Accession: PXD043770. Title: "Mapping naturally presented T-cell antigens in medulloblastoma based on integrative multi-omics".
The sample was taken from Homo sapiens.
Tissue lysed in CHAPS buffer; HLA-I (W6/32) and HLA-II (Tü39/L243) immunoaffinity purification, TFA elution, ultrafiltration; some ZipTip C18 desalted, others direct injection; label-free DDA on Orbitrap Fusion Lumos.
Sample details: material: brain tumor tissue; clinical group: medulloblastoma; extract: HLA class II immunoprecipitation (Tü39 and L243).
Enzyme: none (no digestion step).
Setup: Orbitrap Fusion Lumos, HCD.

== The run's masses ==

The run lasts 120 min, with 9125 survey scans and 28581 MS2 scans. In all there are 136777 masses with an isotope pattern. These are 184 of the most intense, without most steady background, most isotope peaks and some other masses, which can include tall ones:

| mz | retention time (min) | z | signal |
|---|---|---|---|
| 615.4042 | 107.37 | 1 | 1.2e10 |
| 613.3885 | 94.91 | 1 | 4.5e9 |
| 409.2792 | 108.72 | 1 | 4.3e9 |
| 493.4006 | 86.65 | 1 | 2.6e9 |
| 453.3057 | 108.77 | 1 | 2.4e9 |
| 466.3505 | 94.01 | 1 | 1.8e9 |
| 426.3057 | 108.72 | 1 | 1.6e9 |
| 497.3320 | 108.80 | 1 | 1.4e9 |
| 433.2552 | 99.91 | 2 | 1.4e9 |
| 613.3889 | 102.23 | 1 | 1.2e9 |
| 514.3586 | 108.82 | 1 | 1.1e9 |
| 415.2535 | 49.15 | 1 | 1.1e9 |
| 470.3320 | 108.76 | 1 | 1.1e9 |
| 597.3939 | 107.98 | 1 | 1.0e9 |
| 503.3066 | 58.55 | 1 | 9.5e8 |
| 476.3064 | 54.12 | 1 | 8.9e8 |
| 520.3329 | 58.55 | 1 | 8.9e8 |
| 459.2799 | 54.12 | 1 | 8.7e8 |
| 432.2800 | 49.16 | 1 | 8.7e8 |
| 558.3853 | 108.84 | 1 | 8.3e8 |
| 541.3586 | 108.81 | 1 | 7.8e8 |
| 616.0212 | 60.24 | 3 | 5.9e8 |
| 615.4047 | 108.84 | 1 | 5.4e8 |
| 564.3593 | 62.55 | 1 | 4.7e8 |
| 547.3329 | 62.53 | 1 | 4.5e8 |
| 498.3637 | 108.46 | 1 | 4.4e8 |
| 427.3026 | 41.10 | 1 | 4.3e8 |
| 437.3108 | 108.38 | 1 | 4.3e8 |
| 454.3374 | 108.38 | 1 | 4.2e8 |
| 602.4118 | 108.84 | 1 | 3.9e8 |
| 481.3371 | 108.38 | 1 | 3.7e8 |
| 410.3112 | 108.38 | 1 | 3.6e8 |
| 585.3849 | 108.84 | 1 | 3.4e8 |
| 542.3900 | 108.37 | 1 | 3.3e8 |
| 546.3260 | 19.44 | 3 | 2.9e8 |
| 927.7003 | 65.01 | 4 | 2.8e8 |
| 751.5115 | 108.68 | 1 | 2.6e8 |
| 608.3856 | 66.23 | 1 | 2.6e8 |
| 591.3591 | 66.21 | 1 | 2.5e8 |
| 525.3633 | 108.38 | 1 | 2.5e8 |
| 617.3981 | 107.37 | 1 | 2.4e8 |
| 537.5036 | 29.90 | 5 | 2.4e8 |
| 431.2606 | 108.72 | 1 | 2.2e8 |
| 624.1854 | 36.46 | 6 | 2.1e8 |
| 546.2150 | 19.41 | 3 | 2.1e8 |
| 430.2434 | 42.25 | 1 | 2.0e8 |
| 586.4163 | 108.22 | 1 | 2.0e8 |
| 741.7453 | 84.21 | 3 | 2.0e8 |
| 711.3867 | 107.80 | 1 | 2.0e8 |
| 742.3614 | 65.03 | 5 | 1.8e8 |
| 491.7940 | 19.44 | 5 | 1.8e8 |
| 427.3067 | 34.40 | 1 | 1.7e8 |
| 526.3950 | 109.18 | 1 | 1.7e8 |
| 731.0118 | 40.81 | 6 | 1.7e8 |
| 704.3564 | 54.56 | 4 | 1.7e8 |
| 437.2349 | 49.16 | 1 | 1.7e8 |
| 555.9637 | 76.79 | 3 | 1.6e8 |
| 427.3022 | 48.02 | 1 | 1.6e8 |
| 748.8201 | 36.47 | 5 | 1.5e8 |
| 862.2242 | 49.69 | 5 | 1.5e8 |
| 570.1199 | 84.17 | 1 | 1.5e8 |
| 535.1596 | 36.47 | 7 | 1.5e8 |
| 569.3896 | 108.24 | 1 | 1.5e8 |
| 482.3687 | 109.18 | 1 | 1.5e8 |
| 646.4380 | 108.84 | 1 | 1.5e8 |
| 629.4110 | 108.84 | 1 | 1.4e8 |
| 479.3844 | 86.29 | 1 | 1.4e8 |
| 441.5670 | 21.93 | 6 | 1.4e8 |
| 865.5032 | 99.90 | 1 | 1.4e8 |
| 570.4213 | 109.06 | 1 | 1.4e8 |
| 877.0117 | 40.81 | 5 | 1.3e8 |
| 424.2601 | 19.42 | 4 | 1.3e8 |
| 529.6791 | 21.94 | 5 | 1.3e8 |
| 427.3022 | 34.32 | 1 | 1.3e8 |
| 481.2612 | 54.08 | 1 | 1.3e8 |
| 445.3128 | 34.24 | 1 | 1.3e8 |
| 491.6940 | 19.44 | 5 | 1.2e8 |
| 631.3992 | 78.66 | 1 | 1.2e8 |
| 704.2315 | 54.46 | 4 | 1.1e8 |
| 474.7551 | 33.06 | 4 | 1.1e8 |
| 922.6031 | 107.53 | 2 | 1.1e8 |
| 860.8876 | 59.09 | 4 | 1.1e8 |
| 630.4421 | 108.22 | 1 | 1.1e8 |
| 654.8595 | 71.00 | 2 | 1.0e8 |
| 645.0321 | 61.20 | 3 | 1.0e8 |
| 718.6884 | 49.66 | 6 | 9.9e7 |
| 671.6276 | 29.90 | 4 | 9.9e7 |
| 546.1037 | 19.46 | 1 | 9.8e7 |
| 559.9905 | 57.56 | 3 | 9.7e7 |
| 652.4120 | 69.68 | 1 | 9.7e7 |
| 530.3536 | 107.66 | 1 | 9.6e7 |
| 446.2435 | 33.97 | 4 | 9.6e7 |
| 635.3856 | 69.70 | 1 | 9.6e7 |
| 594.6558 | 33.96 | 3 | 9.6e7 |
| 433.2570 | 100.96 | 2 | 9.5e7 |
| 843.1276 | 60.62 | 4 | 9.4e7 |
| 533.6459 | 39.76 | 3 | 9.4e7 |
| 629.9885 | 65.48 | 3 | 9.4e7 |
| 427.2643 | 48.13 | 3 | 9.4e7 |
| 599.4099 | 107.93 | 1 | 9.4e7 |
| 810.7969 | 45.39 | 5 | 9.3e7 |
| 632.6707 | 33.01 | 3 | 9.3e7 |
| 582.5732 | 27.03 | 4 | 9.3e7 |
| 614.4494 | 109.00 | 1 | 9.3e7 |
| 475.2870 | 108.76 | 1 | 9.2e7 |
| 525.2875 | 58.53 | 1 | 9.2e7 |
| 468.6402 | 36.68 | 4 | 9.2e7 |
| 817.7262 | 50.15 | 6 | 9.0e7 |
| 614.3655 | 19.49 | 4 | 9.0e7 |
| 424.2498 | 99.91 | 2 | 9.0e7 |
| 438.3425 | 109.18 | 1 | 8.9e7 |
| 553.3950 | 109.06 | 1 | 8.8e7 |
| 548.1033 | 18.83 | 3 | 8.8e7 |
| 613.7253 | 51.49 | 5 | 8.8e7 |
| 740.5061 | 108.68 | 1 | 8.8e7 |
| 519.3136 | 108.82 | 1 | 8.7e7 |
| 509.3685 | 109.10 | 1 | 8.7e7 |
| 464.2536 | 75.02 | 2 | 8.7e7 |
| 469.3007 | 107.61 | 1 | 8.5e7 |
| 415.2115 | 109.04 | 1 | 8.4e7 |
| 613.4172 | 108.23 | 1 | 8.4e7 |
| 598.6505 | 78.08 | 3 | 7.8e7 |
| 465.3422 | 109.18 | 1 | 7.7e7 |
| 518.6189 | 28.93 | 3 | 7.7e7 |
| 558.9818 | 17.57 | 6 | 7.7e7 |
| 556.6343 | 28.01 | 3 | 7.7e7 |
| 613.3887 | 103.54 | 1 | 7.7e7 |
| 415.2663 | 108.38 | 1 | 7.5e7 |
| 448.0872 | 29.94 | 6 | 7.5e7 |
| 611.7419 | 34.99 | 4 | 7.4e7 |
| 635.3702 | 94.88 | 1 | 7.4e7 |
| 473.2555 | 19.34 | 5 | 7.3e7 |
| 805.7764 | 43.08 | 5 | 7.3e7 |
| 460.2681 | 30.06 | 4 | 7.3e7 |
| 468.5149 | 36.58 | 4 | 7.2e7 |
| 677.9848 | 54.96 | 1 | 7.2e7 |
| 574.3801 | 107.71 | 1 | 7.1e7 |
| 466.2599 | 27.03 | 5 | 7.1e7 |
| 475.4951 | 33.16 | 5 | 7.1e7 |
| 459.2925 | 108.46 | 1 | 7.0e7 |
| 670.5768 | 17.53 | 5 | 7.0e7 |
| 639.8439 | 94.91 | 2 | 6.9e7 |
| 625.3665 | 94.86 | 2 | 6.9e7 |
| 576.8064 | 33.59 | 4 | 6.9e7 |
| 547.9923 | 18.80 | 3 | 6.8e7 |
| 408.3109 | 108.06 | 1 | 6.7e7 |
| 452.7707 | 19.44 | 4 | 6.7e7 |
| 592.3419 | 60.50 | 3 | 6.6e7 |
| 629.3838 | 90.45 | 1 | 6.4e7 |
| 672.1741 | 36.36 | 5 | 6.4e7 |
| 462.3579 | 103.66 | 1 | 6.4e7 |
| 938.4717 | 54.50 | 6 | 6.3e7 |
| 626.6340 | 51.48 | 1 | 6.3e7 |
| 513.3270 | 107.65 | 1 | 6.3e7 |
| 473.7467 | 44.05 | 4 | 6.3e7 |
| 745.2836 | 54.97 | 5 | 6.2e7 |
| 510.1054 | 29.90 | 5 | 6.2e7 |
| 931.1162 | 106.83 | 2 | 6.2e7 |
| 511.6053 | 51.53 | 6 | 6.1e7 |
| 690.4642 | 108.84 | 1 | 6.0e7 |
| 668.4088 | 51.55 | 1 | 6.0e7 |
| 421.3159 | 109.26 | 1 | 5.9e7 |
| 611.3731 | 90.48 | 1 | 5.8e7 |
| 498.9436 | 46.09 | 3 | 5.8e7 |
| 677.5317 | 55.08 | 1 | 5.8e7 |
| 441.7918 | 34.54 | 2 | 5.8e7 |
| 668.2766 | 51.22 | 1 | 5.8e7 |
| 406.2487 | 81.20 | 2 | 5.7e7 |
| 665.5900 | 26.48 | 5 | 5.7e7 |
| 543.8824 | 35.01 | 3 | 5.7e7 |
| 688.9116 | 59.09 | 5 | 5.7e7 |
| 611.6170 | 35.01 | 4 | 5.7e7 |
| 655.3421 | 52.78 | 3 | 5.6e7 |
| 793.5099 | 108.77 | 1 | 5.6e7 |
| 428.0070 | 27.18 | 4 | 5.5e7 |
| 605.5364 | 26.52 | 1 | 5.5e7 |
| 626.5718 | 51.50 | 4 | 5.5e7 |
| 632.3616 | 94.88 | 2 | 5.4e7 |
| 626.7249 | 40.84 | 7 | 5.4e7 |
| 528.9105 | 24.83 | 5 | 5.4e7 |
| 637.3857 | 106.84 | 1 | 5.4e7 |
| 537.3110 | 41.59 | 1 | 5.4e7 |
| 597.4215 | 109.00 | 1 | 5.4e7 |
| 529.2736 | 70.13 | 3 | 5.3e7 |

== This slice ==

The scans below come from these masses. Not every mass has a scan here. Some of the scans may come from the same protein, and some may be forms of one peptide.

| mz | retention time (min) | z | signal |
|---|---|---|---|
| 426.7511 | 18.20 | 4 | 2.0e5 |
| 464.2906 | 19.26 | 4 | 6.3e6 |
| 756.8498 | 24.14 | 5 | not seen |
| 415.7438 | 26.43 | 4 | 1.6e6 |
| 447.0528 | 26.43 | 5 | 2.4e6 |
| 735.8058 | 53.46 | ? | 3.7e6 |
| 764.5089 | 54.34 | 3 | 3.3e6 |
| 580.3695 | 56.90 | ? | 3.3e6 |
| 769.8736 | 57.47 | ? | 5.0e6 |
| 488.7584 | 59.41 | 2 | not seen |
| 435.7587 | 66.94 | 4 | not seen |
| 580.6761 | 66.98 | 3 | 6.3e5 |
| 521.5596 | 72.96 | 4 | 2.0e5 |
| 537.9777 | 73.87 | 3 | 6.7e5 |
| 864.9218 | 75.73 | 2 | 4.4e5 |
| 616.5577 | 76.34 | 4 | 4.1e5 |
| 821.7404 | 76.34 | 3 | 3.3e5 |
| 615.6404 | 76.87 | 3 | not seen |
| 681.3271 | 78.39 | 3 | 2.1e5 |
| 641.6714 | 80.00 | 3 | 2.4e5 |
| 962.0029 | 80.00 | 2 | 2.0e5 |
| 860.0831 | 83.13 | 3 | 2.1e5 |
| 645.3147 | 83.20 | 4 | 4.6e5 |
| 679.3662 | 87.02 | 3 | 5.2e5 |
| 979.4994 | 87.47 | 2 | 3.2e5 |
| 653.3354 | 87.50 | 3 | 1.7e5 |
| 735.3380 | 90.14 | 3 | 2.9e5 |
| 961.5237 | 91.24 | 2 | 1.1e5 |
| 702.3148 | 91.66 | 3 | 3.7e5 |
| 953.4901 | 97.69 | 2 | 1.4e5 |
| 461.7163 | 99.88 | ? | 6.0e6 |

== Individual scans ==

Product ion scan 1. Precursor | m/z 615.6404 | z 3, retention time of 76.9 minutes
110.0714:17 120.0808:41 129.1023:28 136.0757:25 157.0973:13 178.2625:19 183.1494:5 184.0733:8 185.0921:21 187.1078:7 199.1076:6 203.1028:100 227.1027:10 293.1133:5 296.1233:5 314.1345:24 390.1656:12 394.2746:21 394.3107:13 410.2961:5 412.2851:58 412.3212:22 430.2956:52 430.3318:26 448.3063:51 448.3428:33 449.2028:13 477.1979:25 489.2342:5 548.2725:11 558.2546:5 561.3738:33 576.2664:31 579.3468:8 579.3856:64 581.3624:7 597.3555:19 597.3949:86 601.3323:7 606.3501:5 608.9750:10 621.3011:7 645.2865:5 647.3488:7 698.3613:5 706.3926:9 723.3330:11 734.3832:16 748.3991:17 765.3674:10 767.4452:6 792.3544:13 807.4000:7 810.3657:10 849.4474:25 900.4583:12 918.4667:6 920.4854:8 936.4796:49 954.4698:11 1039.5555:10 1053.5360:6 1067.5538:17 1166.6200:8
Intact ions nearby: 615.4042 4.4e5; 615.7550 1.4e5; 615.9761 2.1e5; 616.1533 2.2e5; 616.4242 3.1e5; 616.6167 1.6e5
Leading candidate: SPEYVFSVSTFRELPS
Assignment confidence: very high
From: Collagen alpha-3(VI) chain (COL6A3, P12111)
Peak labels:
* 203.10 = y2
* 601.33 = y5
* 748.40 = y6
* 849.45 = y7
* 936.48 = y8
* 185.09 = b2
* 314.13 = b3
* 477.20 = b4
* 576.27 = b5
* 723.33 = b6
* 810.37 = b7
* 765.37 = b13++
* 918.47 = y8-H2O
* 296.12 = b3-H2O
* 558.25 = b5-H2O
* 792.35 = b7-H2O
* 157.10 = a2
* 449.20 = a4
* 548.27 = a5
* 390.17 = int PEY
* 489.23 = int PEYV
* 120.08 = Imm-F
* 136.08 = Imm-Y

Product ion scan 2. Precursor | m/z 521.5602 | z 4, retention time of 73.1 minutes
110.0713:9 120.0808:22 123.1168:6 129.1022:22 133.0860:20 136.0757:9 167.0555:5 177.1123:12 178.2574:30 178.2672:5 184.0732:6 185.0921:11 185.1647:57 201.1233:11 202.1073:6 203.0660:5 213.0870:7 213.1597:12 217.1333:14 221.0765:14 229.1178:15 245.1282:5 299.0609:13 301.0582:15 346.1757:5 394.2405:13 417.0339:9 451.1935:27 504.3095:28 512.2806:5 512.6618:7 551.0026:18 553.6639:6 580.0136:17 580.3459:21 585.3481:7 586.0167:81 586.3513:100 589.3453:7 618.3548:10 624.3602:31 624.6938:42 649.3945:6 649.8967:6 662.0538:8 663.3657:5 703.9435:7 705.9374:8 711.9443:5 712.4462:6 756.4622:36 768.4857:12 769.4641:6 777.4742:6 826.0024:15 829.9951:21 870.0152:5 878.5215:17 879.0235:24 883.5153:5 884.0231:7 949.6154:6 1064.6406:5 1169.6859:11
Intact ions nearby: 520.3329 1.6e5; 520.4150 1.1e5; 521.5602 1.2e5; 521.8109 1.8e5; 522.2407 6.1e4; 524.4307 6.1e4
Leading candidate: VLDPFTIKPLDRKLILDS
Assignment confidence: very high
From: Transketolase (TKT, P29401)
Peak labels:
* 221.08 = y2
* 1169.69 = y10
* 585.35 = y10++
* 649.39 = y11++
* 705.94 = y12++
* 756.46 = y13++
* 830.00 = y14++
* 553.66 = y14+++
* 878.52 = y15++
* 586.02 = y15+++
* 624.36 = y16+++
* 662.05 = y17+++
* 213.16 = b2
* 203.07 = y2-H2O
* 870.02 = y15-NH3++
* 185.16 = a2
* 346.18 = int PFT
* 120.08 = Imm-F
* 586.35 = y15+++ iso1
* 624.69 = y16+++ iso1
* 649.90 = y11++ iso1
* 879.02 = y15++ iso1

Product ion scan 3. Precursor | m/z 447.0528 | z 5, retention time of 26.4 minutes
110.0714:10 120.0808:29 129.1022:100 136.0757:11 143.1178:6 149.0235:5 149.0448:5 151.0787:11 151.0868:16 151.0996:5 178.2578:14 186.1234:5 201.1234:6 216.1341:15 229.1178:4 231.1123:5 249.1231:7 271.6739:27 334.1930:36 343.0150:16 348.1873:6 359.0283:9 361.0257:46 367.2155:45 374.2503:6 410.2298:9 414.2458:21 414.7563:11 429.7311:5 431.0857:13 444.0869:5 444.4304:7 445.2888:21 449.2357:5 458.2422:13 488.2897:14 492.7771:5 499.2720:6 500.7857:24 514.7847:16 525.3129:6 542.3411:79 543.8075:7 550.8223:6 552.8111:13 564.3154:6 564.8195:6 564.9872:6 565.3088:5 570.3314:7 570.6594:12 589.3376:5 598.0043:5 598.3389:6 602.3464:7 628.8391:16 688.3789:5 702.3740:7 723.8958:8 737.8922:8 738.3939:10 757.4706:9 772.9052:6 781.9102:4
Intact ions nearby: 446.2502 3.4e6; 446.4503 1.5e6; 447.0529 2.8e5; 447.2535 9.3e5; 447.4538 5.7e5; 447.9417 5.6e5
Leading candidate: DRGRSTGKGIVEFASKPAARK
Assignment confidence: very high
From: Splicing factor, proline- and glutamine-rich (SFPQ, P23246)
Peak labels:
* 374.25 = y3
* 445.29 = y4
* 542.34 = y5
* 271.67 = y5++
* 757.47 = y7
* 414.76 = y8++
* 488.29 = y9++
* 552.81 = y10++
* 602.35 = y11++
* 429.73 = b8++
* 458.24 = b9++
* 514.78 = b10++
* 564.32 = b11++
* 628.84 = b12++
* 702.37 = b13++
* 737.89 = b14++
* 129.10 = y1-H2O
* 525.31 = y5-NH3
* 543.81 = y10-H2O++
* 449.24 = b9-H2O++
* 120.08 = Imm-F
* 564.82 = b11++ iso1
* 738.39 = b14++ iso1

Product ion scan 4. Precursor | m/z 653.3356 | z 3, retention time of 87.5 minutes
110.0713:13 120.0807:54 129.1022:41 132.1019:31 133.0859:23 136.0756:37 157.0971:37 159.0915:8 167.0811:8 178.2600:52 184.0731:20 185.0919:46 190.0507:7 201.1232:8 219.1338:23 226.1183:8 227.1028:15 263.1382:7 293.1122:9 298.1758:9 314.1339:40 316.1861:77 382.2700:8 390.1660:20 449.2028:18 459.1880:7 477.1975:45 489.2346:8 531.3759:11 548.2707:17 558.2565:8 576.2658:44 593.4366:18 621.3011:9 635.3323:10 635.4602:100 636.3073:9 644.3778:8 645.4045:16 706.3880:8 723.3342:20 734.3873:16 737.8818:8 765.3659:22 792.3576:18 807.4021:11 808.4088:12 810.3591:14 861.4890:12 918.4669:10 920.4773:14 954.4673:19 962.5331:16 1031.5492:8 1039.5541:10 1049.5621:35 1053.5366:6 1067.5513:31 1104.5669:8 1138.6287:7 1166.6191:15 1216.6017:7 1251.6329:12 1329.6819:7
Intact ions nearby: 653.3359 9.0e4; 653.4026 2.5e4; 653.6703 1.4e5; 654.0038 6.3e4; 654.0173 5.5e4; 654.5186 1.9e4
Compared with scan 1, the neutral mass is about 113.09 Da heavier. Shared peaks include scan 1's b2, b3, b4, b5, b6, b7 and b13++. Shifted by that mass: scan 1's y2 to 316.19 (y3 here), y6 to 861.49 (y7 here), y7 to 962.53 (y8 here), y8 to 1049.56 (y9 here).
Leading candidate: SPEYVFSVSTFRELPSL
Assignment confidence: very high
From: Collagen alpha-3(VI) chain (COL6A3, P12111)
Peak labels:
* 132.10 = y1
* 219.13 = y2
* 316.19 = y3
* 861.49 = y7
* 962.53 = y8
* 1049.56 = y9
* 185.09 = b2
* 314.13 = b3
* 477.20 = b4
* 576.27 = b5
* 723.33 = b6
* 810.36 = b7
* 765.37 = b13++
* 201.12 = y2-H2O
* 298.18 = y3-H2O
* 1031.55 = y9-H2O
* 167.08 = b2-H2O
* 459.19 = b4-H2O
* 558.26 = b5-H2O
* 792.36 = b7-H2O
* 157.10 = a2
* 449.20 = a4
* 548.27 = a5
* 227.10 = int PE
* 263.14 = int YV
* 293.11 = int EY
* 390.17 = int PEY
* 489.23 = int PEYV
* 120.08 = Imm-F
* 136.08 = Imm-Y

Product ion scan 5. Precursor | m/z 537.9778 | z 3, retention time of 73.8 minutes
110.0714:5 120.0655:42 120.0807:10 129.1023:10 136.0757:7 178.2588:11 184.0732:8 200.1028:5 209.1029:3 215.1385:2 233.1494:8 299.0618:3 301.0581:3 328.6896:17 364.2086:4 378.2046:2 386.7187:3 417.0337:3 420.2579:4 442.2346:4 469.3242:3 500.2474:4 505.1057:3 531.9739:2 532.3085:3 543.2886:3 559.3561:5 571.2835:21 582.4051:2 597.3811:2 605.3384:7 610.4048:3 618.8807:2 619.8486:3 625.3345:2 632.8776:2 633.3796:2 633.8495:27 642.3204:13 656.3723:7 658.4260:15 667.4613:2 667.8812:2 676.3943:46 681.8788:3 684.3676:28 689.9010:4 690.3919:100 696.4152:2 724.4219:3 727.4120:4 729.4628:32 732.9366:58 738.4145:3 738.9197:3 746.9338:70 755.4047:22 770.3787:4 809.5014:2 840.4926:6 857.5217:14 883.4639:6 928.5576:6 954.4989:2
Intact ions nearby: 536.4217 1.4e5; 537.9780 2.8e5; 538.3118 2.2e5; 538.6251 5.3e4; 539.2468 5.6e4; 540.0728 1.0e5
Leading candidate: IDRDAIAQAVRGLIT
Assignment confidence: very high
From: Transketolase (TKT, P29401)
Peak labels:
* 120.07 = y1
* 233.15 = y2
* 559.36 = y5
* 658.43 = y6
* 729.46 = y7
* 857.52 = y8
* 928.56 = y9
* 500.25 = b4
* 571.28 = b5
* 684.37 = b6
* 755.40 = b7
* 378.20 = b7++
* 883.46 = b8
* 442.23 = b8++
* 954.50 = b9
* 605.34 = b11++
* 633.85 = b12++
* 690.39 = b13++
* 746.93 = b14++
* 215.14 = y2-H2O
* 840.49 = y8-NH3
* 420.26 = y8-H2O++
* 625.33 = b12-NH3++
* 681.88 = b13-NH3++
* 738.41 = b14-NH3++
* 543.29 = a5
* 656.37 = a6
* 727.41 = a7
* 531.97 = precursor-H2O+++
* 200.10 = int AQ
* 532.31 = precursor-H2O+++ iso1
* 738.92 = b14-NH3++ iso1

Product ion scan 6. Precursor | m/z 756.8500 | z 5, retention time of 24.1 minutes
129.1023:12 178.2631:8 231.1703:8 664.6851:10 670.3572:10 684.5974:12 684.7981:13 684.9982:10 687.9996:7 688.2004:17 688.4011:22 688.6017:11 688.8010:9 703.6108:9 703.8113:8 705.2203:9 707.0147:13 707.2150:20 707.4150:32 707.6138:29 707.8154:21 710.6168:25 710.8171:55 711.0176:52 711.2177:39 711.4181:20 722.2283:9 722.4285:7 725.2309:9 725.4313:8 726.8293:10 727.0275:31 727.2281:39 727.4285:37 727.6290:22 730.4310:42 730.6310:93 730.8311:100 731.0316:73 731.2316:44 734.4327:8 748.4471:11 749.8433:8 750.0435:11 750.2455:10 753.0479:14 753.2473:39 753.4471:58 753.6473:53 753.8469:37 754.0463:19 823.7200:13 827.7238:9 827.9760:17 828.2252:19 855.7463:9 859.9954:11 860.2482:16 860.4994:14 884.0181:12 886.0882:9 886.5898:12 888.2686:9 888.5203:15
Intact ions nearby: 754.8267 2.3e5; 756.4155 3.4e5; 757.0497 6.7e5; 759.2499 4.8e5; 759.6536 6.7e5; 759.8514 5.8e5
Leading candidate: no confident match

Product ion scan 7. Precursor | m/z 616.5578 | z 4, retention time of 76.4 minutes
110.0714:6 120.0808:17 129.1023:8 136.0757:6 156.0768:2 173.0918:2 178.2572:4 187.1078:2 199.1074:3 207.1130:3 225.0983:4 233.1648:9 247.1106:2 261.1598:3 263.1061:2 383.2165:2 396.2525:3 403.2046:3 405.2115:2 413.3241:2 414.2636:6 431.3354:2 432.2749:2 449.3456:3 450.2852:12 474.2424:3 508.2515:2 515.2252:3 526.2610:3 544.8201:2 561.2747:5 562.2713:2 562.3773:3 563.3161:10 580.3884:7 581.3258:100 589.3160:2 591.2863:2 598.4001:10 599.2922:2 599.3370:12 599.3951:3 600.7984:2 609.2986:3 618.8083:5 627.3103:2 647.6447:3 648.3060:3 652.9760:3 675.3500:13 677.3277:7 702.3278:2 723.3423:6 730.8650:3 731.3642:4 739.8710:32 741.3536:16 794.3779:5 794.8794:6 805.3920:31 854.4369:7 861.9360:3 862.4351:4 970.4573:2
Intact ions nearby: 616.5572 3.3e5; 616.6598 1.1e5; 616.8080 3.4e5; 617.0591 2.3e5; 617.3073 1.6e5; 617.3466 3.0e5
Leading candidate: SHSLTTNIMEILRGDFSSANNR
Assignment confidence: very high
From: Fibrinogen alpha chain (FGA, P02671)
Peak labels:
* 403.20 = y3
* 474.24 = y4
* 561.27 = y5
* 648.31 = y6
* 562.27 = y10++
* 618.81 = y11++
* 675.35 = y12++
* 739.87 = y13++
* 805.39 = y14++
* 861.94 = y15++
* 225.10 = b2
* 526.26 = b5
* 627.31 = b6
* 741.35 = b7
* 854.44 = b8
* 730.87 = y13-H2O++
* 731.36 = y13-NH3++
* 508.25 = b5-H2O
* 609.30 = b6-H2O
* 723.34 = b7-H2O
* 110.07 = Imm-H
* 120.08 = Imm-F
* 862.44 = y15++ iso1

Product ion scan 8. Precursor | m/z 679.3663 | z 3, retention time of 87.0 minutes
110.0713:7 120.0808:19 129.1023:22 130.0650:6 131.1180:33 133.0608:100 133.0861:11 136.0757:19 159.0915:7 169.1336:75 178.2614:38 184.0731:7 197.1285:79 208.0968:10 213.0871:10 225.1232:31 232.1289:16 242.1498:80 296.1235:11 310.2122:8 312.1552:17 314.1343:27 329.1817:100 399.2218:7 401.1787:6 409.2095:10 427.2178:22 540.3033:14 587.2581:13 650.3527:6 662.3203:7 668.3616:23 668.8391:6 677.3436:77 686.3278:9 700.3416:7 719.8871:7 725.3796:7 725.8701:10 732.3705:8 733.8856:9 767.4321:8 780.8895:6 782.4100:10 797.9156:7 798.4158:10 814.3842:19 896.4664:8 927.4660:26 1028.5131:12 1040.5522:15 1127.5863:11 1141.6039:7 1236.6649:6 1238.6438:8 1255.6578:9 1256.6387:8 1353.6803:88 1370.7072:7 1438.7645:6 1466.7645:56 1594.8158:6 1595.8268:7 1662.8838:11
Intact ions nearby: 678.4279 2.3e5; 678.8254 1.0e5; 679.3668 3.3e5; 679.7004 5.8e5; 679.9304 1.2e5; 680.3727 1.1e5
Leading candidate: IQPDTIIQVWREDIPVN
Assignment confidence: very high
From: Beta-hexosaminidase subunit alpha (HEXA, P06865)
Peak labels:
* 133.06 = y1
* 232.13 = y2
* 329.18 = y3
* 686.33 = y6
* 1028.51 = y8
* 1127.59 = y9
* 242.15 = b2
* 668.36 = b6
* 1594.82 = b13
* 797.92 = b13++
* 312.16 = y3-NH3
* 225.12 = b2-NH3
* 650.35 = b6-H2O
* 296.12 = int PDT-H2O
* 310.21 = int IPV
* 314.13 = int PDT
* 401.18 = int RED
* 427.22 = int PDTI
* 540.30 = int PDTII
* 587.26 = int WRED
* 159.09 = Imm-W
* 798.42 = b13++ iso1
* 1595.83 = b13 iso1

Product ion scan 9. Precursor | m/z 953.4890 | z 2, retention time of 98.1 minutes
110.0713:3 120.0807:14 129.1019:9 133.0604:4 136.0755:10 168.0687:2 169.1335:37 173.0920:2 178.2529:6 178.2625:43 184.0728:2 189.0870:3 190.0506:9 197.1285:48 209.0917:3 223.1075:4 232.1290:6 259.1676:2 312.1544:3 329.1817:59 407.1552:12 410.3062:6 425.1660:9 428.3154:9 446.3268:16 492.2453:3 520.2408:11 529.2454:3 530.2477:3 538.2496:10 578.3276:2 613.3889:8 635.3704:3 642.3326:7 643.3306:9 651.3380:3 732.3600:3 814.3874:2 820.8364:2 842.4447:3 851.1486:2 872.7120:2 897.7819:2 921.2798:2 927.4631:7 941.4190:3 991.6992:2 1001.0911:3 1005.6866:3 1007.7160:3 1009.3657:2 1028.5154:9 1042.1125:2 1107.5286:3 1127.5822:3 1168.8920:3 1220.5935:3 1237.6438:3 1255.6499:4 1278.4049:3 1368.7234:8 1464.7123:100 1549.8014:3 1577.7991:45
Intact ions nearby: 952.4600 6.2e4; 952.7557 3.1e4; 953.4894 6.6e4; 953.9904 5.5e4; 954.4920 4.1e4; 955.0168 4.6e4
Compared with scan 8, this peptide measures about 130.11 Da lighter. The peaks in common include that scan's y1, y2, y3, y8 and y9. Moved by the same mass: scan 8's b6 to 538.25 (b5 here), b13 to 1464.71 (b12 here).
Leading candidate: (-17.03)-QPDTIIQVWREDIPVN
Assignment confidence: very high
From: Beta-hexosaminidase subunit alpha (HEXA, P06865)
Peak labels:
* 133.06 = y1
* 232.13 = y2
* 329.18 = y3
* 1028.52 = y8
* 1127.58 = y9
* 1255.65 = y10
* 1368.72 = y11
* 209.09 = b2
* 425.17 = b4
* 538.25 = b5
* 651.34 = b6
* 1464.71 = b12
* 1577.80 = b13
* 312.15 = y3-NH3
* 407.16 = b4-H2O
* 520.24 = b5-H2O
* 1549.80 = a13
* 169.13 = int PV-CO
* 197.13 = int PV

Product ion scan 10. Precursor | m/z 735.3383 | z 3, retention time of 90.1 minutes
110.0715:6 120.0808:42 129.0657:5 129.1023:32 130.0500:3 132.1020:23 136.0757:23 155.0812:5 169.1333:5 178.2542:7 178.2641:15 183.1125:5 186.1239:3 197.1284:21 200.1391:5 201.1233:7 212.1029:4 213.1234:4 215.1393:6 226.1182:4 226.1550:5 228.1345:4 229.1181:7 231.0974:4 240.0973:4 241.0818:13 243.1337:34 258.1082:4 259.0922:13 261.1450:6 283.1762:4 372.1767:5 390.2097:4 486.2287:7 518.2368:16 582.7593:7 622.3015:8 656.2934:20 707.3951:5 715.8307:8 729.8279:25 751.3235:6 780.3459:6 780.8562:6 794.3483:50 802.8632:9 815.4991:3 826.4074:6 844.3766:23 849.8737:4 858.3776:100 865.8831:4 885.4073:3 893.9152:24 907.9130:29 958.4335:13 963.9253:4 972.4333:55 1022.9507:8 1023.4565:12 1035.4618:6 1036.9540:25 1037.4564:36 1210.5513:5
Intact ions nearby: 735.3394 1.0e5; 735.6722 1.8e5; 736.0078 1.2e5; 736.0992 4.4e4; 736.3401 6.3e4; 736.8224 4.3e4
Leading candidate: VDRDRFMDEFFEQVEEI
Assignment confidence: very high
From: Syntaxin-1A (STX1A, Q16623)
Peak labels:
* 132.10 = y1
* 261.15 = y2
* 486.23 = b4
* 1035.46 = b8
* 518.24 = b8++
* 582.76 = b9++
* 656.29 = b10++
* 729.83 = b11++
* 794.35 = b12++
* 858.38 = b13++
* 907.91 = b14++
* 972.43 = b15++
* 1036.95 = b16++
* 243.13 = y2-H2O
* 372.18 = y3-H2O
* 963.93 = b15-NH3++
* 200.14 = int QV-CO
* 201.12 = int VE-CO
* 228.13 = int QV
* 229.12 = int VE
* 231.10 = int EE-CO
* 240.10 = int EQ-H2O
* 241.08 = int EE-H2O
* 258.11 = int EQ
* 259.09 = int EE
* 120.08 = Imm-F
* 1037.46 = b16++ iso1

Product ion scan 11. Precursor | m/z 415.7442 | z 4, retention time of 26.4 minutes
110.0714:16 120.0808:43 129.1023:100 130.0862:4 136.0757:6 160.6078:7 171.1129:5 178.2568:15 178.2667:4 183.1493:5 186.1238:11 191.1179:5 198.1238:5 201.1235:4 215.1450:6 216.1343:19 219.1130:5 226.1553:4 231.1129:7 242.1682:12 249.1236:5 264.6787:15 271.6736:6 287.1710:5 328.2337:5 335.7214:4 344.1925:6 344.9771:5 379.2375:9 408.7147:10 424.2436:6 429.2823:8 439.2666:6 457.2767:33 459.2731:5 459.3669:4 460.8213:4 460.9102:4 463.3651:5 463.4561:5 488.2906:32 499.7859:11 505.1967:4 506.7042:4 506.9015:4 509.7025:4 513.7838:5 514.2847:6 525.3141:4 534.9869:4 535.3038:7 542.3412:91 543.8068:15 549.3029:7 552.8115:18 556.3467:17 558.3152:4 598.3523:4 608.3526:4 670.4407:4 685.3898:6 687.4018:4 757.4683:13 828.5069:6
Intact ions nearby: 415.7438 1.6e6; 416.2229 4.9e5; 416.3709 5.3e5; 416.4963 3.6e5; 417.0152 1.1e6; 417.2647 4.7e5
Relative to scan 3, this peptide measures about 571.28 Da lighter. Recurring here: that scan's y5, y5++, y7, y9++ and y10++.
Leading candidate: TGKGIVEFASKPAARK
Assignment confidence: very high
From: Splicing factor, proline- and glutamine-rich (SFPQ, P23246)
Peak labels:
* 542.34 = y5
* 271.67 = y5++
* 670.44 = y6
* 335.72 = y6++
* 757.47 = y7
* 379.24 = y7++
* 828.51 = y8
* 488.29 = y9++
* 552.81 = y10++
* 687.40 = y13++
* 287.17 = b3
* 344.19 = b4
* 457.28 = b5
* 556.35 = b6
* 685.39 = b7
* 129.10 = y1-H2O
* 130.09 = y1-NH3
* 525.31 = y5-NH3
* 543.81 = y10-H2O++
* 439.27 = b5-H2O
* 429.28 = a5
* 171.11 = int GI
* 186.12 = int GK
* 191.12 = int FA-CO
* 198.12 = int SK-H2O
* 216.13 = int SK
* 219.11 = int FA
* 226.16 = int KP
* 120.08 = Imm-F

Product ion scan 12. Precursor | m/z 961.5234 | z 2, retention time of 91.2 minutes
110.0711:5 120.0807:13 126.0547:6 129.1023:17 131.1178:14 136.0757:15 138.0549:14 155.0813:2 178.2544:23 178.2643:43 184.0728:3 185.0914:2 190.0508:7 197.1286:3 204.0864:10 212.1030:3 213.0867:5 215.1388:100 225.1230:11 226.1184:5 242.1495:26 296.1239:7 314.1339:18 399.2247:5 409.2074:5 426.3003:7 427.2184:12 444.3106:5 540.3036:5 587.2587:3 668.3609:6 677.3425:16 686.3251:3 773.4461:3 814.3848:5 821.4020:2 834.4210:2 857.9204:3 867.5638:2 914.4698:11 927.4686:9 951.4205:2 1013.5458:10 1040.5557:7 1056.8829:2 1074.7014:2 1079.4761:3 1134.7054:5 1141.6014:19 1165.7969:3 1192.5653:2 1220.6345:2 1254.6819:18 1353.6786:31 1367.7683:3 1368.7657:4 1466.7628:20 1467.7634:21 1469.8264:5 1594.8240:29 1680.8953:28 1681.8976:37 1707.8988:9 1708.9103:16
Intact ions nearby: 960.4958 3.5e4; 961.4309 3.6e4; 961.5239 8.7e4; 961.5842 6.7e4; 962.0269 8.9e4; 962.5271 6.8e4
Relative to scan 8, the neutral mass is about 114.04 Da lighter. Shared peaks include that scan's b2, b6 and b13. Shifted by that mass: that scan's y3 to 215.14 (y2 here), y8 to 914.47 (y7 here), y9 to 1013.55 (y8 here).
Leading candidate: IQPDTIIQVWREDIPV
Assignment confidence: very high
From: Beta-hexosaminidase subunit alpha (HEXA, P06865)
Peak labels:
* 215.14 = y2
* 914.47 = y7
* 1013.55 = y8
* 1141.60 = y9
* 1254.68 = y10
* 1367.77 = y11
* 1680.90 = y14
* 242.15 = b2
* 668.36 = b6
* 1594.82 = b13
* 1707.90 = b14
* 197.13 = y2-H2O
* 225.12 = b2-NH3
* 296.12 = int PDT-H2O
* 314.13 = int PDT
* 427.22 = int PDTI
* 540.30 = int PDTII
* 587.26 = int WRED
* 1368.77 = y11 iso1
* 1681.90 = y14 iso1
* 1708.91 = b14 iso1

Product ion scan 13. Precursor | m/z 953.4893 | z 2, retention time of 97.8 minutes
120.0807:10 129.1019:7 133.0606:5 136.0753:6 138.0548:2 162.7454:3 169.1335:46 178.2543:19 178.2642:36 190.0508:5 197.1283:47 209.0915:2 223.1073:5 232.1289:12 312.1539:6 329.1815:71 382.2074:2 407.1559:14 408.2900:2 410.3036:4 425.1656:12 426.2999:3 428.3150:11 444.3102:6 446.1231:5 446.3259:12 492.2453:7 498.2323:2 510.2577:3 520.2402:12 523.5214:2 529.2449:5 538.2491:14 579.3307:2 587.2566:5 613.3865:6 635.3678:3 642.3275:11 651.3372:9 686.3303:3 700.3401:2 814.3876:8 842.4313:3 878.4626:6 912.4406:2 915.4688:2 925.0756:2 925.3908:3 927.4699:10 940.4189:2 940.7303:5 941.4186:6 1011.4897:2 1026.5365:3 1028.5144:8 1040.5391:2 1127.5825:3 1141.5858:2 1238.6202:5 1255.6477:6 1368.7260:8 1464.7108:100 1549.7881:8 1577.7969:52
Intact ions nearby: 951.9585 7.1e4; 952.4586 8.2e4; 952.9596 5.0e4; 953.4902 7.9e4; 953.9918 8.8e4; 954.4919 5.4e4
Same precursor as scan 9 and at about the same time. Recurring here: scan 9's b13, y1, y2, y3, y8, y9, y10 and y11.
Leading candidate: (-17.03)-QPDTIIQVWREDIPVN
Assignment confidence: very high
From: Beta-hexosaminidase subunit alpha (HEXA, P06865)
Peak labels:
* 133.06 = y1
* 232.13 = y2
* 329.18 = y3
* 686.33 = y6
* 842.43 = y7
* 1028.51 = y8
* 1127.58 = y9
* 1255.65 = y10
* 1368.73 = y11
* 209.09 = b2
* 425.17 = b4
* 538.25 = b5
* 651.34 = b6
* 878.46 = b8
* 1464.71 = b12
* 1577.80 = b13
* 312.15 = y3-NH3
* 1011.49 = y8-NH3
* 1238.62 = y10-NH3
* 407.16 = b4-H2O
* 520.24 = b5-H2O
* 510.26 = a5
* 169.13 = int PV-CO
* 197.13 = int PV
* 587.26 = int WRED

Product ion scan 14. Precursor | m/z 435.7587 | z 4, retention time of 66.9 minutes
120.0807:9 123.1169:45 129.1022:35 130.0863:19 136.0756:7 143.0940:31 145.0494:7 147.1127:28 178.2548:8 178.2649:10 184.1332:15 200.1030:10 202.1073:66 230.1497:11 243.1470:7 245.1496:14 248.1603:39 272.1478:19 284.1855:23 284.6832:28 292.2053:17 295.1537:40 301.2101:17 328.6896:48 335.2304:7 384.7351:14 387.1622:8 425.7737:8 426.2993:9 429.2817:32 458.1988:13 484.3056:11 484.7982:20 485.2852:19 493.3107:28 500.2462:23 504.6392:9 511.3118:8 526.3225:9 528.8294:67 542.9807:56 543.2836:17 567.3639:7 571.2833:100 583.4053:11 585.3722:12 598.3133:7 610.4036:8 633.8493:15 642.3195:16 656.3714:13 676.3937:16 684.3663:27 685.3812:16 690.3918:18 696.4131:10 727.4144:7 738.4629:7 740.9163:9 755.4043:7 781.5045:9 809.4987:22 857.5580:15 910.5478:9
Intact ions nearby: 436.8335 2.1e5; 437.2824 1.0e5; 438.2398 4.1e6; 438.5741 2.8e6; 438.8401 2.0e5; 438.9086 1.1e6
Against scan 5, this peptide measures about 128.09 Da heavier. Shared peaks include that scan's b4, b5, b6, b7, b12++ and b13++. Shifted by that mass: that scan's y1 to 248.16 (y2 here), y7 to 857.56 (y8 here).
Leading candidate: IDRDAIAQAVRGLITK
Assignment confidence: very high
From: Transketolase (TKT, P29401)
Peak labels:
* 147.11 = y1
* 248.16 = y2
* 857.56 = y8
* 429.28 = y8++
* 493.31 = y9++
* 528.83 = y10++
* 585.37 = y11++
* 504.64 = y14+++
* 542.98 = y15+++
* 500.25 = b4
* 571.28 = b5
* 684.37 = b6
* 755.40 = b7
* 633.85 = b12++
* 690.39 = b13++
* 129.10 = y1-H2O
* 130.09 = y1-NH3
* 230.15 = y2-H2O
* 484.31 = y9-H2O++
* 484.80 = y9-NH3++
* 656.37 = a6
* 727.41 = a7
* 200.10 = int AQ
* 387.16 = int DRD
* 458.20 = int DRDA

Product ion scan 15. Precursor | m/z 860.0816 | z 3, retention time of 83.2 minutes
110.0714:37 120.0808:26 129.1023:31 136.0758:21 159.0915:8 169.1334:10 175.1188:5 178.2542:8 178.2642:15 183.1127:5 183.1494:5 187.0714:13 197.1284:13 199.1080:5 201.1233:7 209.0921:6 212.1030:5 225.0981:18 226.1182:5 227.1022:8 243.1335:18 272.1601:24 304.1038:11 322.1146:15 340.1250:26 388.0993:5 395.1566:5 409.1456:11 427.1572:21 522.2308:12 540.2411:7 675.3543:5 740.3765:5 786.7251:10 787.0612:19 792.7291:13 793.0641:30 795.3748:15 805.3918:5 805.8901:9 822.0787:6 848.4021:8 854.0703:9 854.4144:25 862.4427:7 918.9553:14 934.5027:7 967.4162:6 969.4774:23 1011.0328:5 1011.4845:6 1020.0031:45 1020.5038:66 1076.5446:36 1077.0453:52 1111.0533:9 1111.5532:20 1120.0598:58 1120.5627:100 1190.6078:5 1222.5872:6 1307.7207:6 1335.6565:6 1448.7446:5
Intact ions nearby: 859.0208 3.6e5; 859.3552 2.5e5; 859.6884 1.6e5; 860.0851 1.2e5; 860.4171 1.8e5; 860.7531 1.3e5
Relative to scan 7, this peptide measures about 115.02 Da heavier. Recurring here: scan 7's y12++ and y14++. Shifted by that mass: scan 7's b2 to 340.13 (b3 here).
Leading candidate: DSHSLTTNIMEILRGDFSSANNR
Assignment confidence: high
From: Fibrinogen alpha chain (FGA, P02671)
Peak labels:
* 175.12 = y1
* 795.37 = y7
* 967.42 = y9
* 675.35 = y12++
* 805.39 = y14++
* 918.96 = y16++
* 1020.00 = y18++
* 1076.54 = y19++
* 1120.06 = y20++
* 792.73 = y21+++
* 340.13 = b3
* 427.16 = b4
* 540.24 = b5
* 1011.48 = y18-NH3++
* 1111.05 = y20-H2O++
* 1111.55 = y20-NH3++
* 322.11 = b3-H2O
* 409.15 = b4-H2O
* 522.23 = b5-H2O
* 854.07 = precursor-H2O+++
* 854.41 = precursor-NH3+++
* 183.11 = int SL-H2O
* 201.12 = int SL
* 225.10 = int SH
* 243.13 = int EI
* 110.07 = Imm-H
* 120.08 = Imm-F
* 793.06 = y21+++ iso1
* 805.89 = y14++ iso1
* 1020.50 = y18++ iso1
* 1077.05 = y19++ iso1
* 1120.56 = y20++ iso1

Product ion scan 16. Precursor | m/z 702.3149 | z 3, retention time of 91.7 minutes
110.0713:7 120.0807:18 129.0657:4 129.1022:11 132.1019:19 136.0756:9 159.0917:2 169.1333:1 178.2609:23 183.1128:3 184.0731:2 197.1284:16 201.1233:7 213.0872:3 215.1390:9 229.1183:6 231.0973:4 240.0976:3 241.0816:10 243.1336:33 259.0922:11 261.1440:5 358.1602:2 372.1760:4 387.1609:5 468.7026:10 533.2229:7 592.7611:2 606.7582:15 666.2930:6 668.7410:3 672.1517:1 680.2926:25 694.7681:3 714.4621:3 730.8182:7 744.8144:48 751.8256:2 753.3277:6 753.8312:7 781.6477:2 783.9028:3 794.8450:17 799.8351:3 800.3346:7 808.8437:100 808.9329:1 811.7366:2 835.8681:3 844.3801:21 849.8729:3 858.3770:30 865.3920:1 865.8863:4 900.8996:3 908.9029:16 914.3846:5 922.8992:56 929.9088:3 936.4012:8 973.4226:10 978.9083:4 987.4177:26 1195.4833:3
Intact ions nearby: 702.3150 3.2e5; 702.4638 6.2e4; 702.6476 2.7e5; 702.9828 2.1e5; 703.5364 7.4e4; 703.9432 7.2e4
Relative to scan 10, this peptide measures about 99.07 Da lighter. Recurring here: scan 10's y1 and y2. Shifted by that mass, divided by the ion's charge: that scan's b4 to 387.16 (b3 here), b8 to 936.40 (b7 here), b8++ to 468.70 (b7++ here), b9++ to 533.22 (b8++ here), b10++ to 606.76 (b9++ here).
Leading candidate: DRDRFMDEFFEQVEEI
Assignment confidence: very high
From: Syntaxin-1A (STX1A, Q16623)
Peak labels:
* 132.10 = y1
* 261.14 = y2
* 387.16 = b3
* 936.40 = b7
* 468.70 = b7++
* 533.22 = b8++
* 606.76 = b9++
* 680.29 = b10++
* 744.81 = b11++
* 808.84 = b12++
* 858.38 = b13++
* 922.90 = b14++
* 987.42 = b15++
* 243.13 = y2-H2O
* 372.18 = y3-H2O
* 1195.48 = b9-NH3
* 799.84 = b12-H2O++
* 800.33 = b12-NH3++
* 914.38 = b14-NH3++
* 978.91 = b15-NH3++
* 201.12 = int VE-CO
* 229.12 = int VE
* 231.10 = int EE-CO
* 241.08 = int EE-H2O
* 259.09 = int EE
* 358.16 = int VEE
* 120.08 = Imm-F

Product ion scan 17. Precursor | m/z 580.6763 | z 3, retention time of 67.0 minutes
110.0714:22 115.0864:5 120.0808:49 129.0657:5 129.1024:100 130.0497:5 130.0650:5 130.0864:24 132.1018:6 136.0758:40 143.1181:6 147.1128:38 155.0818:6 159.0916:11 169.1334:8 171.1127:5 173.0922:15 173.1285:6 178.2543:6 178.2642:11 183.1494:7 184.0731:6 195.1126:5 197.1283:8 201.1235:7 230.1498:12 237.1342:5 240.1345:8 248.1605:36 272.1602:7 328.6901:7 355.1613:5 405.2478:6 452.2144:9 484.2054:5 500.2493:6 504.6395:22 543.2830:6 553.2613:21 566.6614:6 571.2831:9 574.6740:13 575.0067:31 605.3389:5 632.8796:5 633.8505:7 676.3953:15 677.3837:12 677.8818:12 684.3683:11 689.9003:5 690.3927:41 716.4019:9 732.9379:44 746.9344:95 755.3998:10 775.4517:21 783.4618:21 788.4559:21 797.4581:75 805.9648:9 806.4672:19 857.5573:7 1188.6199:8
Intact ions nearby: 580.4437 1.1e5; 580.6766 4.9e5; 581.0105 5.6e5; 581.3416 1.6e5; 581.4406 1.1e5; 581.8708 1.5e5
The same neutral mass as scan 14, in a different charge state and at about the same time. The peaks in common include scan 14's b6, b7, b12++, b13++, y1, y2, y8 and y14+++.
Leading candidate: IDRDAIAQAVRGLITK
Assignment confidence: very high
From: Transketolase (TKT, P29401)
Peak labels:
* 147.11 = y1
* 248.16 = y2
* 857.56 = y8
* 504.64 = y14+++
* 500.25 = b4
* 571.28 = b5
* 684.37 = b6
* 755.40 = b7
* 605.34 = b11++
* 633.85 = b12++
* 690.39 = b13++
* 746.93 = b14++
* 797.46 = b15++
* 129.10 = y1-H2O
* 130.09 = y1-NH3
* 230.15 = y2-H2O
* 788.46 = b15-H2O++
* 201.12 = a2
* 574.67 = precursor-H2O+++
* 575.01 = precursor-NH3+++
* 143.12 = int AV-CO
* 171.11 = int AV

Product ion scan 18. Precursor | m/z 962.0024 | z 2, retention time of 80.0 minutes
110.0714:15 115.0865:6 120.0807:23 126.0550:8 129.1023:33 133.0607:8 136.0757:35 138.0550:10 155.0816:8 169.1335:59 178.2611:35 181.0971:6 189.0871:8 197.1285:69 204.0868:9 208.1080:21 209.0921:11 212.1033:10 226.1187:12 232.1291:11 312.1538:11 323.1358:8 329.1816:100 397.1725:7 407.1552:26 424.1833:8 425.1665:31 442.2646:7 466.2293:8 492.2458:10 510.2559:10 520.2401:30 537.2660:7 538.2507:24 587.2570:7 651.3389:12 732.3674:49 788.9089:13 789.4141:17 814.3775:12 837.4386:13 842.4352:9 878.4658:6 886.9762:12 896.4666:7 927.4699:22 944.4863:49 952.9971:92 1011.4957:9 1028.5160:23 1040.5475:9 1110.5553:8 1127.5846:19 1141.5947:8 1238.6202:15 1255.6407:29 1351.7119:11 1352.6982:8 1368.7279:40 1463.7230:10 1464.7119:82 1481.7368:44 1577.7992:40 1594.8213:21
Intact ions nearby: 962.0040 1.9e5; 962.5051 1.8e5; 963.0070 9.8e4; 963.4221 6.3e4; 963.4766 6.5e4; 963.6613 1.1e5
Compared with scan 13, the neutral mass is about 17.03 Da heavier. Shared peaks include scan 13's y1, y2, y3, y7, y8, y9, y10 and y11. Moved by the same mass: scan 13's b2 to 226.12, b12 to 1481.74, b13 to 1594.82.
Leading candidate: QPDTIIQVWREDIPVN
Assignment confidence: very high
From: Beta-hexosaminidase subunit alpha (HEXA, P06865)
Peak labels:
* 133.06 = y1
* 232.13 = y2
* 329.18 = y3
* 442.26 = y4
* 842.44 = y7
* 1028.52 = y8
* 1127.58 = y9
* 1255.64 = y10
* 1368.73 = y11
* 226.12 = b2
* 1481.74 = b12
* 1594.82 = b13
* 312.15 = y3-NH3
* 1011.50 = y8-NH3
* 1110.56 = y9-NH3
* 1238.62 = y10-NH3
* 1351.71 = y11-NH3
* 208.11 = b2-H2O
* 209.09 = b2-NH3
* 323.14 = b3-H2O
* 424.18 = b4-H2O
* 425.17 = b4-NH3
* 537.27 = b5-H2O
* 538.25 = b5-NH3
* 651.34 = b6-NH3
* 878.47 = b8-NH3
* 1463.72 = b12-H2O
* 1464.71 = b12-NH3
* 732.37 = b12-H2O++
* 1577.80 = b13-NH3
* 788.91 = b13-H2O++
* 837.44 = b14-H2O++
* 886.98 = b15-H2O++
* 953.00 = precursor-H2O++
* 169.13 = int PV-CO
* 197.13 = int PV
* 587.26 = int WRED
* 789.41 = b13-H2O++ iso1

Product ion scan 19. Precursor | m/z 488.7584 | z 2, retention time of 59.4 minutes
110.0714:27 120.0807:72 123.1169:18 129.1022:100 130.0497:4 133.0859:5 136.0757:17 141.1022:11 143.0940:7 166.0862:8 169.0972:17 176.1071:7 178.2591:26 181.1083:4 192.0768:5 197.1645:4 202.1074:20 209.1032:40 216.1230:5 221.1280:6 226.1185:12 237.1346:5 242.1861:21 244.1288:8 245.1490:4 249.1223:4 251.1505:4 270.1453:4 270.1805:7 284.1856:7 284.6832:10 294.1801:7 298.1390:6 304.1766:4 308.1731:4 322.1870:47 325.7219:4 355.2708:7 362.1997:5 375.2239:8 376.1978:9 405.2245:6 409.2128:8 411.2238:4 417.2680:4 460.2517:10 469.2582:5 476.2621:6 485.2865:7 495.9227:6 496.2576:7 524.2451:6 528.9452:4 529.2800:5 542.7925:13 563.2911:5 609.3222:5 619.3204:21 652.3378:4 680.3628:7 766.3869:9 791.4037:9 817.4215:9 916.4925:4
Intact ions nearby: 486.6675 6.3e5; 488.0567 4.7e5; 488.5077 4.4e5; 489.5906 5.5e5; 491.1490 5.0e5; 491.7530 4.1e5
Leading candidate: unassigned

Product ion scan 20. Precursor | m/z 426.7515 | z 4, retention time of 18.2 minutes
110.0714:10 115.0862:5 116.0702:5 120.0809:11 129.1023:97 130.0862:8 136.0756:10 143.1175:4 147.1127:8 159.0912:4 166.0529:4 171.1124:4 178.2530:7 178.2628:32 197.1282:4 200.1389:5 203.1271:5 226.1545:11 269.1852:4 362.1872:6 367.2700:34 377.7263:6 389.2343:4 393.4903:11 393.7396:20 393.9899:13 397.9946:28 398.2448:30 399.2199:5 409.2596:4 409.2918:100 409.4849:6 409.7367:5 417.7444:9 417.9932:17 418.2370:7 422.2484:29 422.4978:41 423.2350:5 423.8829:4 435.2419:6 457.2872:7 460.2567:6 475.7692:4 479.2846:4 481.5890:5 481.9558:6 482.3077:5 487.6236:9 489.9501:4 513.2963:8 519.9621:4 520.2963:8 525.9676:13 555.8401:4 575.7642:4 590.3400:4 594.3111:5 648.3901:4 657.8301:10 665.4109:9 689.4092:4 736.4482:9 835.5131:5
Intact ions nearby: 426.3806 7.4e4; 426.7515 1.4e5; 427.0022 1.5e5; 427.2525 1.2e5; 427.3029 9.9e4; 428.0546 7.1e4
Leading candidate: DHRGKFKVASFRKK
Assignment confidence: very high
From: Phosphatidylethanolamine-binding protein 1 (PEBP1, P30086)
Peak labels:
* 147.11 = y1
* 665.41 = y5
* 736.45 = y6
* 835.51 = y7
* 482.31 = y8++
* 555.84 = y9++
* 648.39 = y11++
* 397.99 = y13++++
* 594.31 = b5
* 435.24 = b7++
* 520.30 = b9++
* 519.96 = b13+++
* 129.10 = y1-H2O
* 130.09 = y1-NH3
* 409.26 = y7-H2O++
* 362.19 = b6-H2O++
* 475.77 = b8-H2O++
* 422.25 = precursor-H2O++++
* 422.50 = precursor-NH3++++
* 479.28 = int HRGK
* 110.07 = Imm-H
* 120.08 = Imm-F
* 398.24 = y13++++ iso1

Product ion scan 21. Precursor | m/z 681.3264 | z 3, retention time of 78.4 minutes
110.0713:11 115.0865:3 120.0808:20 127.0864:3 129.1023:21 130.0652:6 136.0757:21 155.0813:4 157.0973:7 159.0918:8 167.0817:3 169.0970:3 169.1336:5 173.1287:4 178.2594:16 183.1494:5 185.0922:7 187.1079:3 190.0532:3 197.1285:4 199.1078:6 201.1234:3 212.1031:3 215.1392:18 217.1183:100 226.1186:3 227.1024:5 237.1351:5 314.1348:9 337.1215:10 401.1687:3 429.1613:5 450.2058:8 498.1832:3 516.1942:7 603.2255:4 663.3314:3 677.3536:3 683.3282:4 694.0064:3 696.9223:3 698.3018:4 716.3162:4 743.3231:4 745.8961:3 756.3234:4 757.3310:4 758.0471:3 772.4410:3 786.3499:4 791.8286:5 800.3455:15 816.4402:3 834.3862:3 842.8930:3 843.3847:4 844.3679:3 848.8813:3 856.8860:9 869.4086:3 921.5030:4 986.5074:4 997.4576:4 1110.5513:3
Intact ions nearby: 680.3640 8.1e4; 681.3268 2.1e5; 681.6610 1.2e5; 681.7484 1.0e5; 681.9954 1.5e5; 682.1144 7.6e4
Leading candidate: SPESDSIQWFHNGNLIPT
Assignment confidence: very high
From: Low affinity immunoglobulin gamma Fc region receptor II-a (FCGR2A, P12318) (or a close relative)
Peak labels:
* 217.12 = y2
* 185.09 = b2
* 314.13 = b3
* 401.17 = b4
* 516.19 = b5
* 603.23 = b6
* 716.32 = b7
* 844.37 = b8
* 743.32 = b13++
* 800.35 = b14++
* 856.89 = b15++
* 199.11 = y2-H2O
* 167.08 = b2-H2O
* 498.18 = b5-H2O
* 698.30 = b7-H2O
* 791.83 = b14-NH3++
* 157.10 = a2
* 173.13 = int SI-CO
* 201.12 = int SI
* 227.10 = int PE
* 429.16 = int PESD
* 110.07 = Imm-H
* 120.08 = Imm-F
* 159.09 = Imm-W

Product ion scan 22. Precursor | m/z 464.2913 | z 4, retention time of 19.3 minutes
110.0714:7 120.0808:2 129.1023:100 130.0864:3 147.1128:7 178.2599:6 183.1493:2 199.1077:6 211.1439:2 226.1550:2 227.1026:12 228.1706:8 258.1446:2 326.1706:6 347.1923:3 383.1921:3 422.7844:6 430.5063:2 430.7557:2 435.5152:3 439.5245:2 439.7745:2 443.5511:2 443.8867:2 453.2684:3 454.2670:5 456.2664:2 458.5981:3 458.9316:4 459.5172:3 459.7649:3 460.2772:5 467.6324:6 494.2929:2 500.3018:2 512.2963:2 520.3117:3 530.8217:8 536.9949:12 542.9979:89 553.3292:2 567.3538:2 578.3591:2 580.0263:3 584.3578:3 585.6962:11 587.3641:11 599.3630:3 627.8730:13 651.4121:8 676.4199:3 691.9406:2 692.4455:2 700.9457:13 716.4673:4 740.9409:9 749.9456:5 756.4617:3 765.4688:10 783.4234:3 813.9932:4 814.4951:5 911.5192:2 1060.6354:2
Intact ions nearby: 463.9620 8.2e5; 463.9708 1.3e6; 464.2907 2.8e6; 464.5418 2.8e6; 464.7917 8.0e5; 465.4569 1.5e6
Leading candidate: VKPEVKISEKKKIAEK
Assignment confidence: very high
From: Eukaryotic translation initiation factor 3 subunit J (EIF3J, O75822)
Peak labels:
* 147.11 = y1
* 347.19 = y3
* 460.28 = y4
* 716.47 = y6
* 422.78 = y7++
* 1060.64 = y9
* 530.82 = y9++
* 587.36 = y10++
* 651.41 = y11++
* 700.95 = y12++
* 467.63 = y12+++
* 765.47 = y13++
* 813.99 = y14++
* 543.00 = y14+++
* 585.70 = y15+++
* 439.52 = y15++++
* 228.17 = b2
* 454.27 = b4
* 553.33 = b5
* 129.10 = y1-H2O
* 130.09 = y1-NH3
* 258.14 = y2-H2O
* 578.36 = y10-H2O++
* 691.94 = y12-H2O++
* 756.46 = y13-H2O++
* 211.14 = b2-NH3
* 199.11 = int PE-CO
* 226.16 = int KP
* 227.10 = int PE
* 326.17 = int PEV
* 567.35 = int PEVKI
* 439.77 = y15++++ iso1
* 692.45 = y12-H2O++ iso1
* 814.50 = y14++ iso1

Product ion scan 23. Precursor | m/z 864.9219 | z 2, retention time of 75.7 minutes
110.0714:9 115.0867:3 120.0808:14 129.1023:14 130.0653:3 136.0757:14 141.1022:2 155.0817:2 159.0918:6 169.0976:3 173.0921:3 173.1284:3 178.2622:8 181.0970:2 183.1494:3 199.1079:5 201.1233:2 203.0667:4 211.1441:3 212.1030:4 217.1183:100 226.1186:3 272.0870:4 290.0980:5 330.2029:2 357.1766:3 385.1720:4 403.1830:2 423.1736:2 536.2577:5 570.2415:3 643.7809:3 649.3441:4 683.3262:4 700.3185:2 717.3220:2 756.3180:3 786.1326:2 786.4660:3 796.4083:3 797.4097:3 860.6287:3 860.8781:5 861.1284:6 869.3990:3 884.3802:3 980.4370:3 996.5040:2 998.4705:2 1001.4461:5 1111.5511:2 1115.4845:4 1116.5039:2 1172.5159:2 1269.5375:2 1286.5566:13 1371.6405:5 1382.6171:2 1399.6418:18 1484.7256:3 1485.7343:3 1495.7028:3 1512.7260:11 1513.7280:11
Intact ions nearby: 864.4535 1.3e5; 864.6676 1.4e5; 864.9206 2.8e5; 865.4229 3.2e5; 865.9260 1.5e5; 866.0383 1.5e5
Compared with scan 21, this peptide measures about 313.13 Da lighter. Shared peaks include scan 21's y2. Moved by the same mass, divided by the ion's charge: scan 21's b5 to 203.07 (b2 here), b6 to 290.10 (b3 here), b7 to 403.18 (b4 here), b14++ to 643.78 (b11++ here), b15++ to 700.32 (b12++ here).
Leading candidate: SDSIQWFHNGNLIPT
Assignment confidence: very high
From: Low affinity immunoglobulin gamma Fc region receptor II-a (FCGR2A, P12318) (or a close relative)
Peak labels:
* 217.12 = y2
* 330.20 = y3
* 203.07 = b2
* 290.10 = b3
* 403.18 = b4
* 717.32 = b6
* 1001.45 = b8
* 1115.48 = b9
* 1172.52 = b10
* 1286.56 = b11
* 643.78 = b11++
* 1399.64 = b12
* 700.32 = b12++
* 1512.73 = b13
* 199.11 = y2-H2O
* 272.09 = b3-H2O
* 385.17 = b4-H2O
* 1269.54 = b11-NH3
* 1382.62 = b12-NH3
* 1495.70 = b13-NH3
* 1371.64 = a12
* 1484.73 = a13
* 173.13 = int SI-CO
* 183.15 = int IP-CO
* 201.12 = int SI
* 211.14 = int IP
* 423.17 = int HNGN
* 110.07 = Imm-H
* 120.08 = Imm-F
* 159.09 = Imm-W
* 1485.73 = a13 iso1
* 1513.73 = b13 iso1

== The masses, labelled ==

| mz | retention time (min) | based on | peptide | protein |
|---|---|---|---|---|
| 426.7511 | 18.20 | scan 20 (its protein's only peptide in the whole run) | DHRGKFKVASFRKK | PEBP1 (rests on one peptide) |
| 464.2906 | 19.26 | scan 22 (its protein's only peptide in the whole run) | VKPEVKISEKKKIAEK | EIF3J (rests on one peptide) |
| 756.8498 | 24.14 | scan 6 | unknown | - |
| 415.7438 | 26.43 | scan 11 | TGKGIVEFASKPAARK | SFPQ |
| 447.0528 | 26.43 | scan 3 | DRGRSTGKGIVEFASKPAARK | SFPQ |
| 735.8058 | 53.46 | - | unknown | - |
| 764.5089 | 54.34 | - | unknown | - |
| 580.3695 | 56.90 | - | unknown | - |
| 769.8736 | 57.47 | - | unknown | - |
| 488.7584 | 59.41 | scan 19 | unknown | - |
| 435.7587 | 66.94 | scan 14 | IDRDAIAQAVRGLITK | TKT |
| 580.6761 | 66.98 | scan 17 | IDRDAIAQAVRGLITK | TKT |
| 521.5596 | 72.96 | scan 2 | VLDPFTIKPLDRKLILDS | TKT |
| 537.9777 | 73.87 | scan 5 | IDRDAIAQAVRGLIT | TKT |
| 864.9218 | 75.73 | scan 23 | SDSIQWFHNGNLIPT | FCGR2A (or a close relative) |
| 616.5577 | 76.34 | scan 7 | SHSLTTNIMEILRGDFSSANNR | FGA |
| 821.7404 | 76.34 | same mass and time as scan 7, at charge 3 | SHSLTTNIMEILRGDFSSANNR | FGA |
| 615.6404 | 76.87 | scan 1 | SPEYVFSVSTFRELPS | COL6A3 |
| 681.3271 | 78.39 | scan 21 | SPESDSIQWFHNGNLIPT | FCGR2A (or a close relative) |
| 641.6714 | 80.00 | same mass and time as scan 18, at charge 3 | QPDTIIQVWREDIPVN | HEXA |
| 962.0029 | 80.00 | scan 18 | QPDTIIQVWREDIPVN | HEXA |
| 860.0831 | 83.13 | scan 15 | DSHSLTTNIMEILRGDFSSANNR | FGA |
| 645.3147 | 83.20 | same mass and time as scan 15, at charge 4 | DSHSLTTNIMEILRGDFSSANNR | FGA |
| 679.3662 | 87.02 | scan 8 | IQPDTIIQVWREDIPVN | HEXA |
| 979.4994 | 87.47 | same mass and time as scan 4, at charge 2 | SPEYVFSVSTFRELPSL | COL6A3 |
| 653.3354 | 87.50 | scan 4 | SPEYVFSVSTFRELPSL | COL6A3 |
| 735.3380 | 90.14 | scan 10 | VDRDRFMDEFFEQVEEI | STX1A |
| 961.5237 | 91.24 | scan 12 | IQPDTIIQVWREDIPV | HEXA |
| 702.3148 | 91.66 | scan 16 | DRDRFMDEFFEQVEEI | STX1A |
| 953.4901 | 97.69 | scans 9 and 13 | (-17.03)-QPDTIIQVWREDIPVN | HEXA |
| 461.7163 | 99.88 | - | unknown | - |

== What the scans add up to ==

- Scans 1 and 4: 2 peptides of Collagen alpha-3(VI) chain (COL6A3, P12111). These scans cover residues 1384-1400 of its 3177 residues.
- Scans 2, 5, 14 and 17: 3 peptides of Transketolase (TKT, P29401). These scans cover residues 531-548 and 607-622 of its 623 residues.
- Scans 3 and 11: 2 peptides of Splicing factor, proline- and glutamine-rich (SFPQ, P23246). These scans cover residues 406-426 of its 707 residues.
- Scans 7 and 15: 2 peptides of Fibrinogen alpha chain (FGA, P02671). These scans cover residues 101-123 of its 866 residues.
- Scans 8, 9, 12, 13 and 18: 3 peptides of Beta-hexosaminidase subunit alpha (HEXA, P06865). These scans cover residues 383-399 of its 529 residues.
- Scans 10 and 16: 2 peptides of Syntaxin-1A (STX1A, Q16623). These scans cover residues 24-40 of its 288 residues.
- Scans 21 and 23: 2 peptides of Low affinity immunoglobulin gamma Fc region receptor II-a (FCGR2A, P12318). These scans cover residues 67-84 of its 317 residues. Each could also come from a close relative.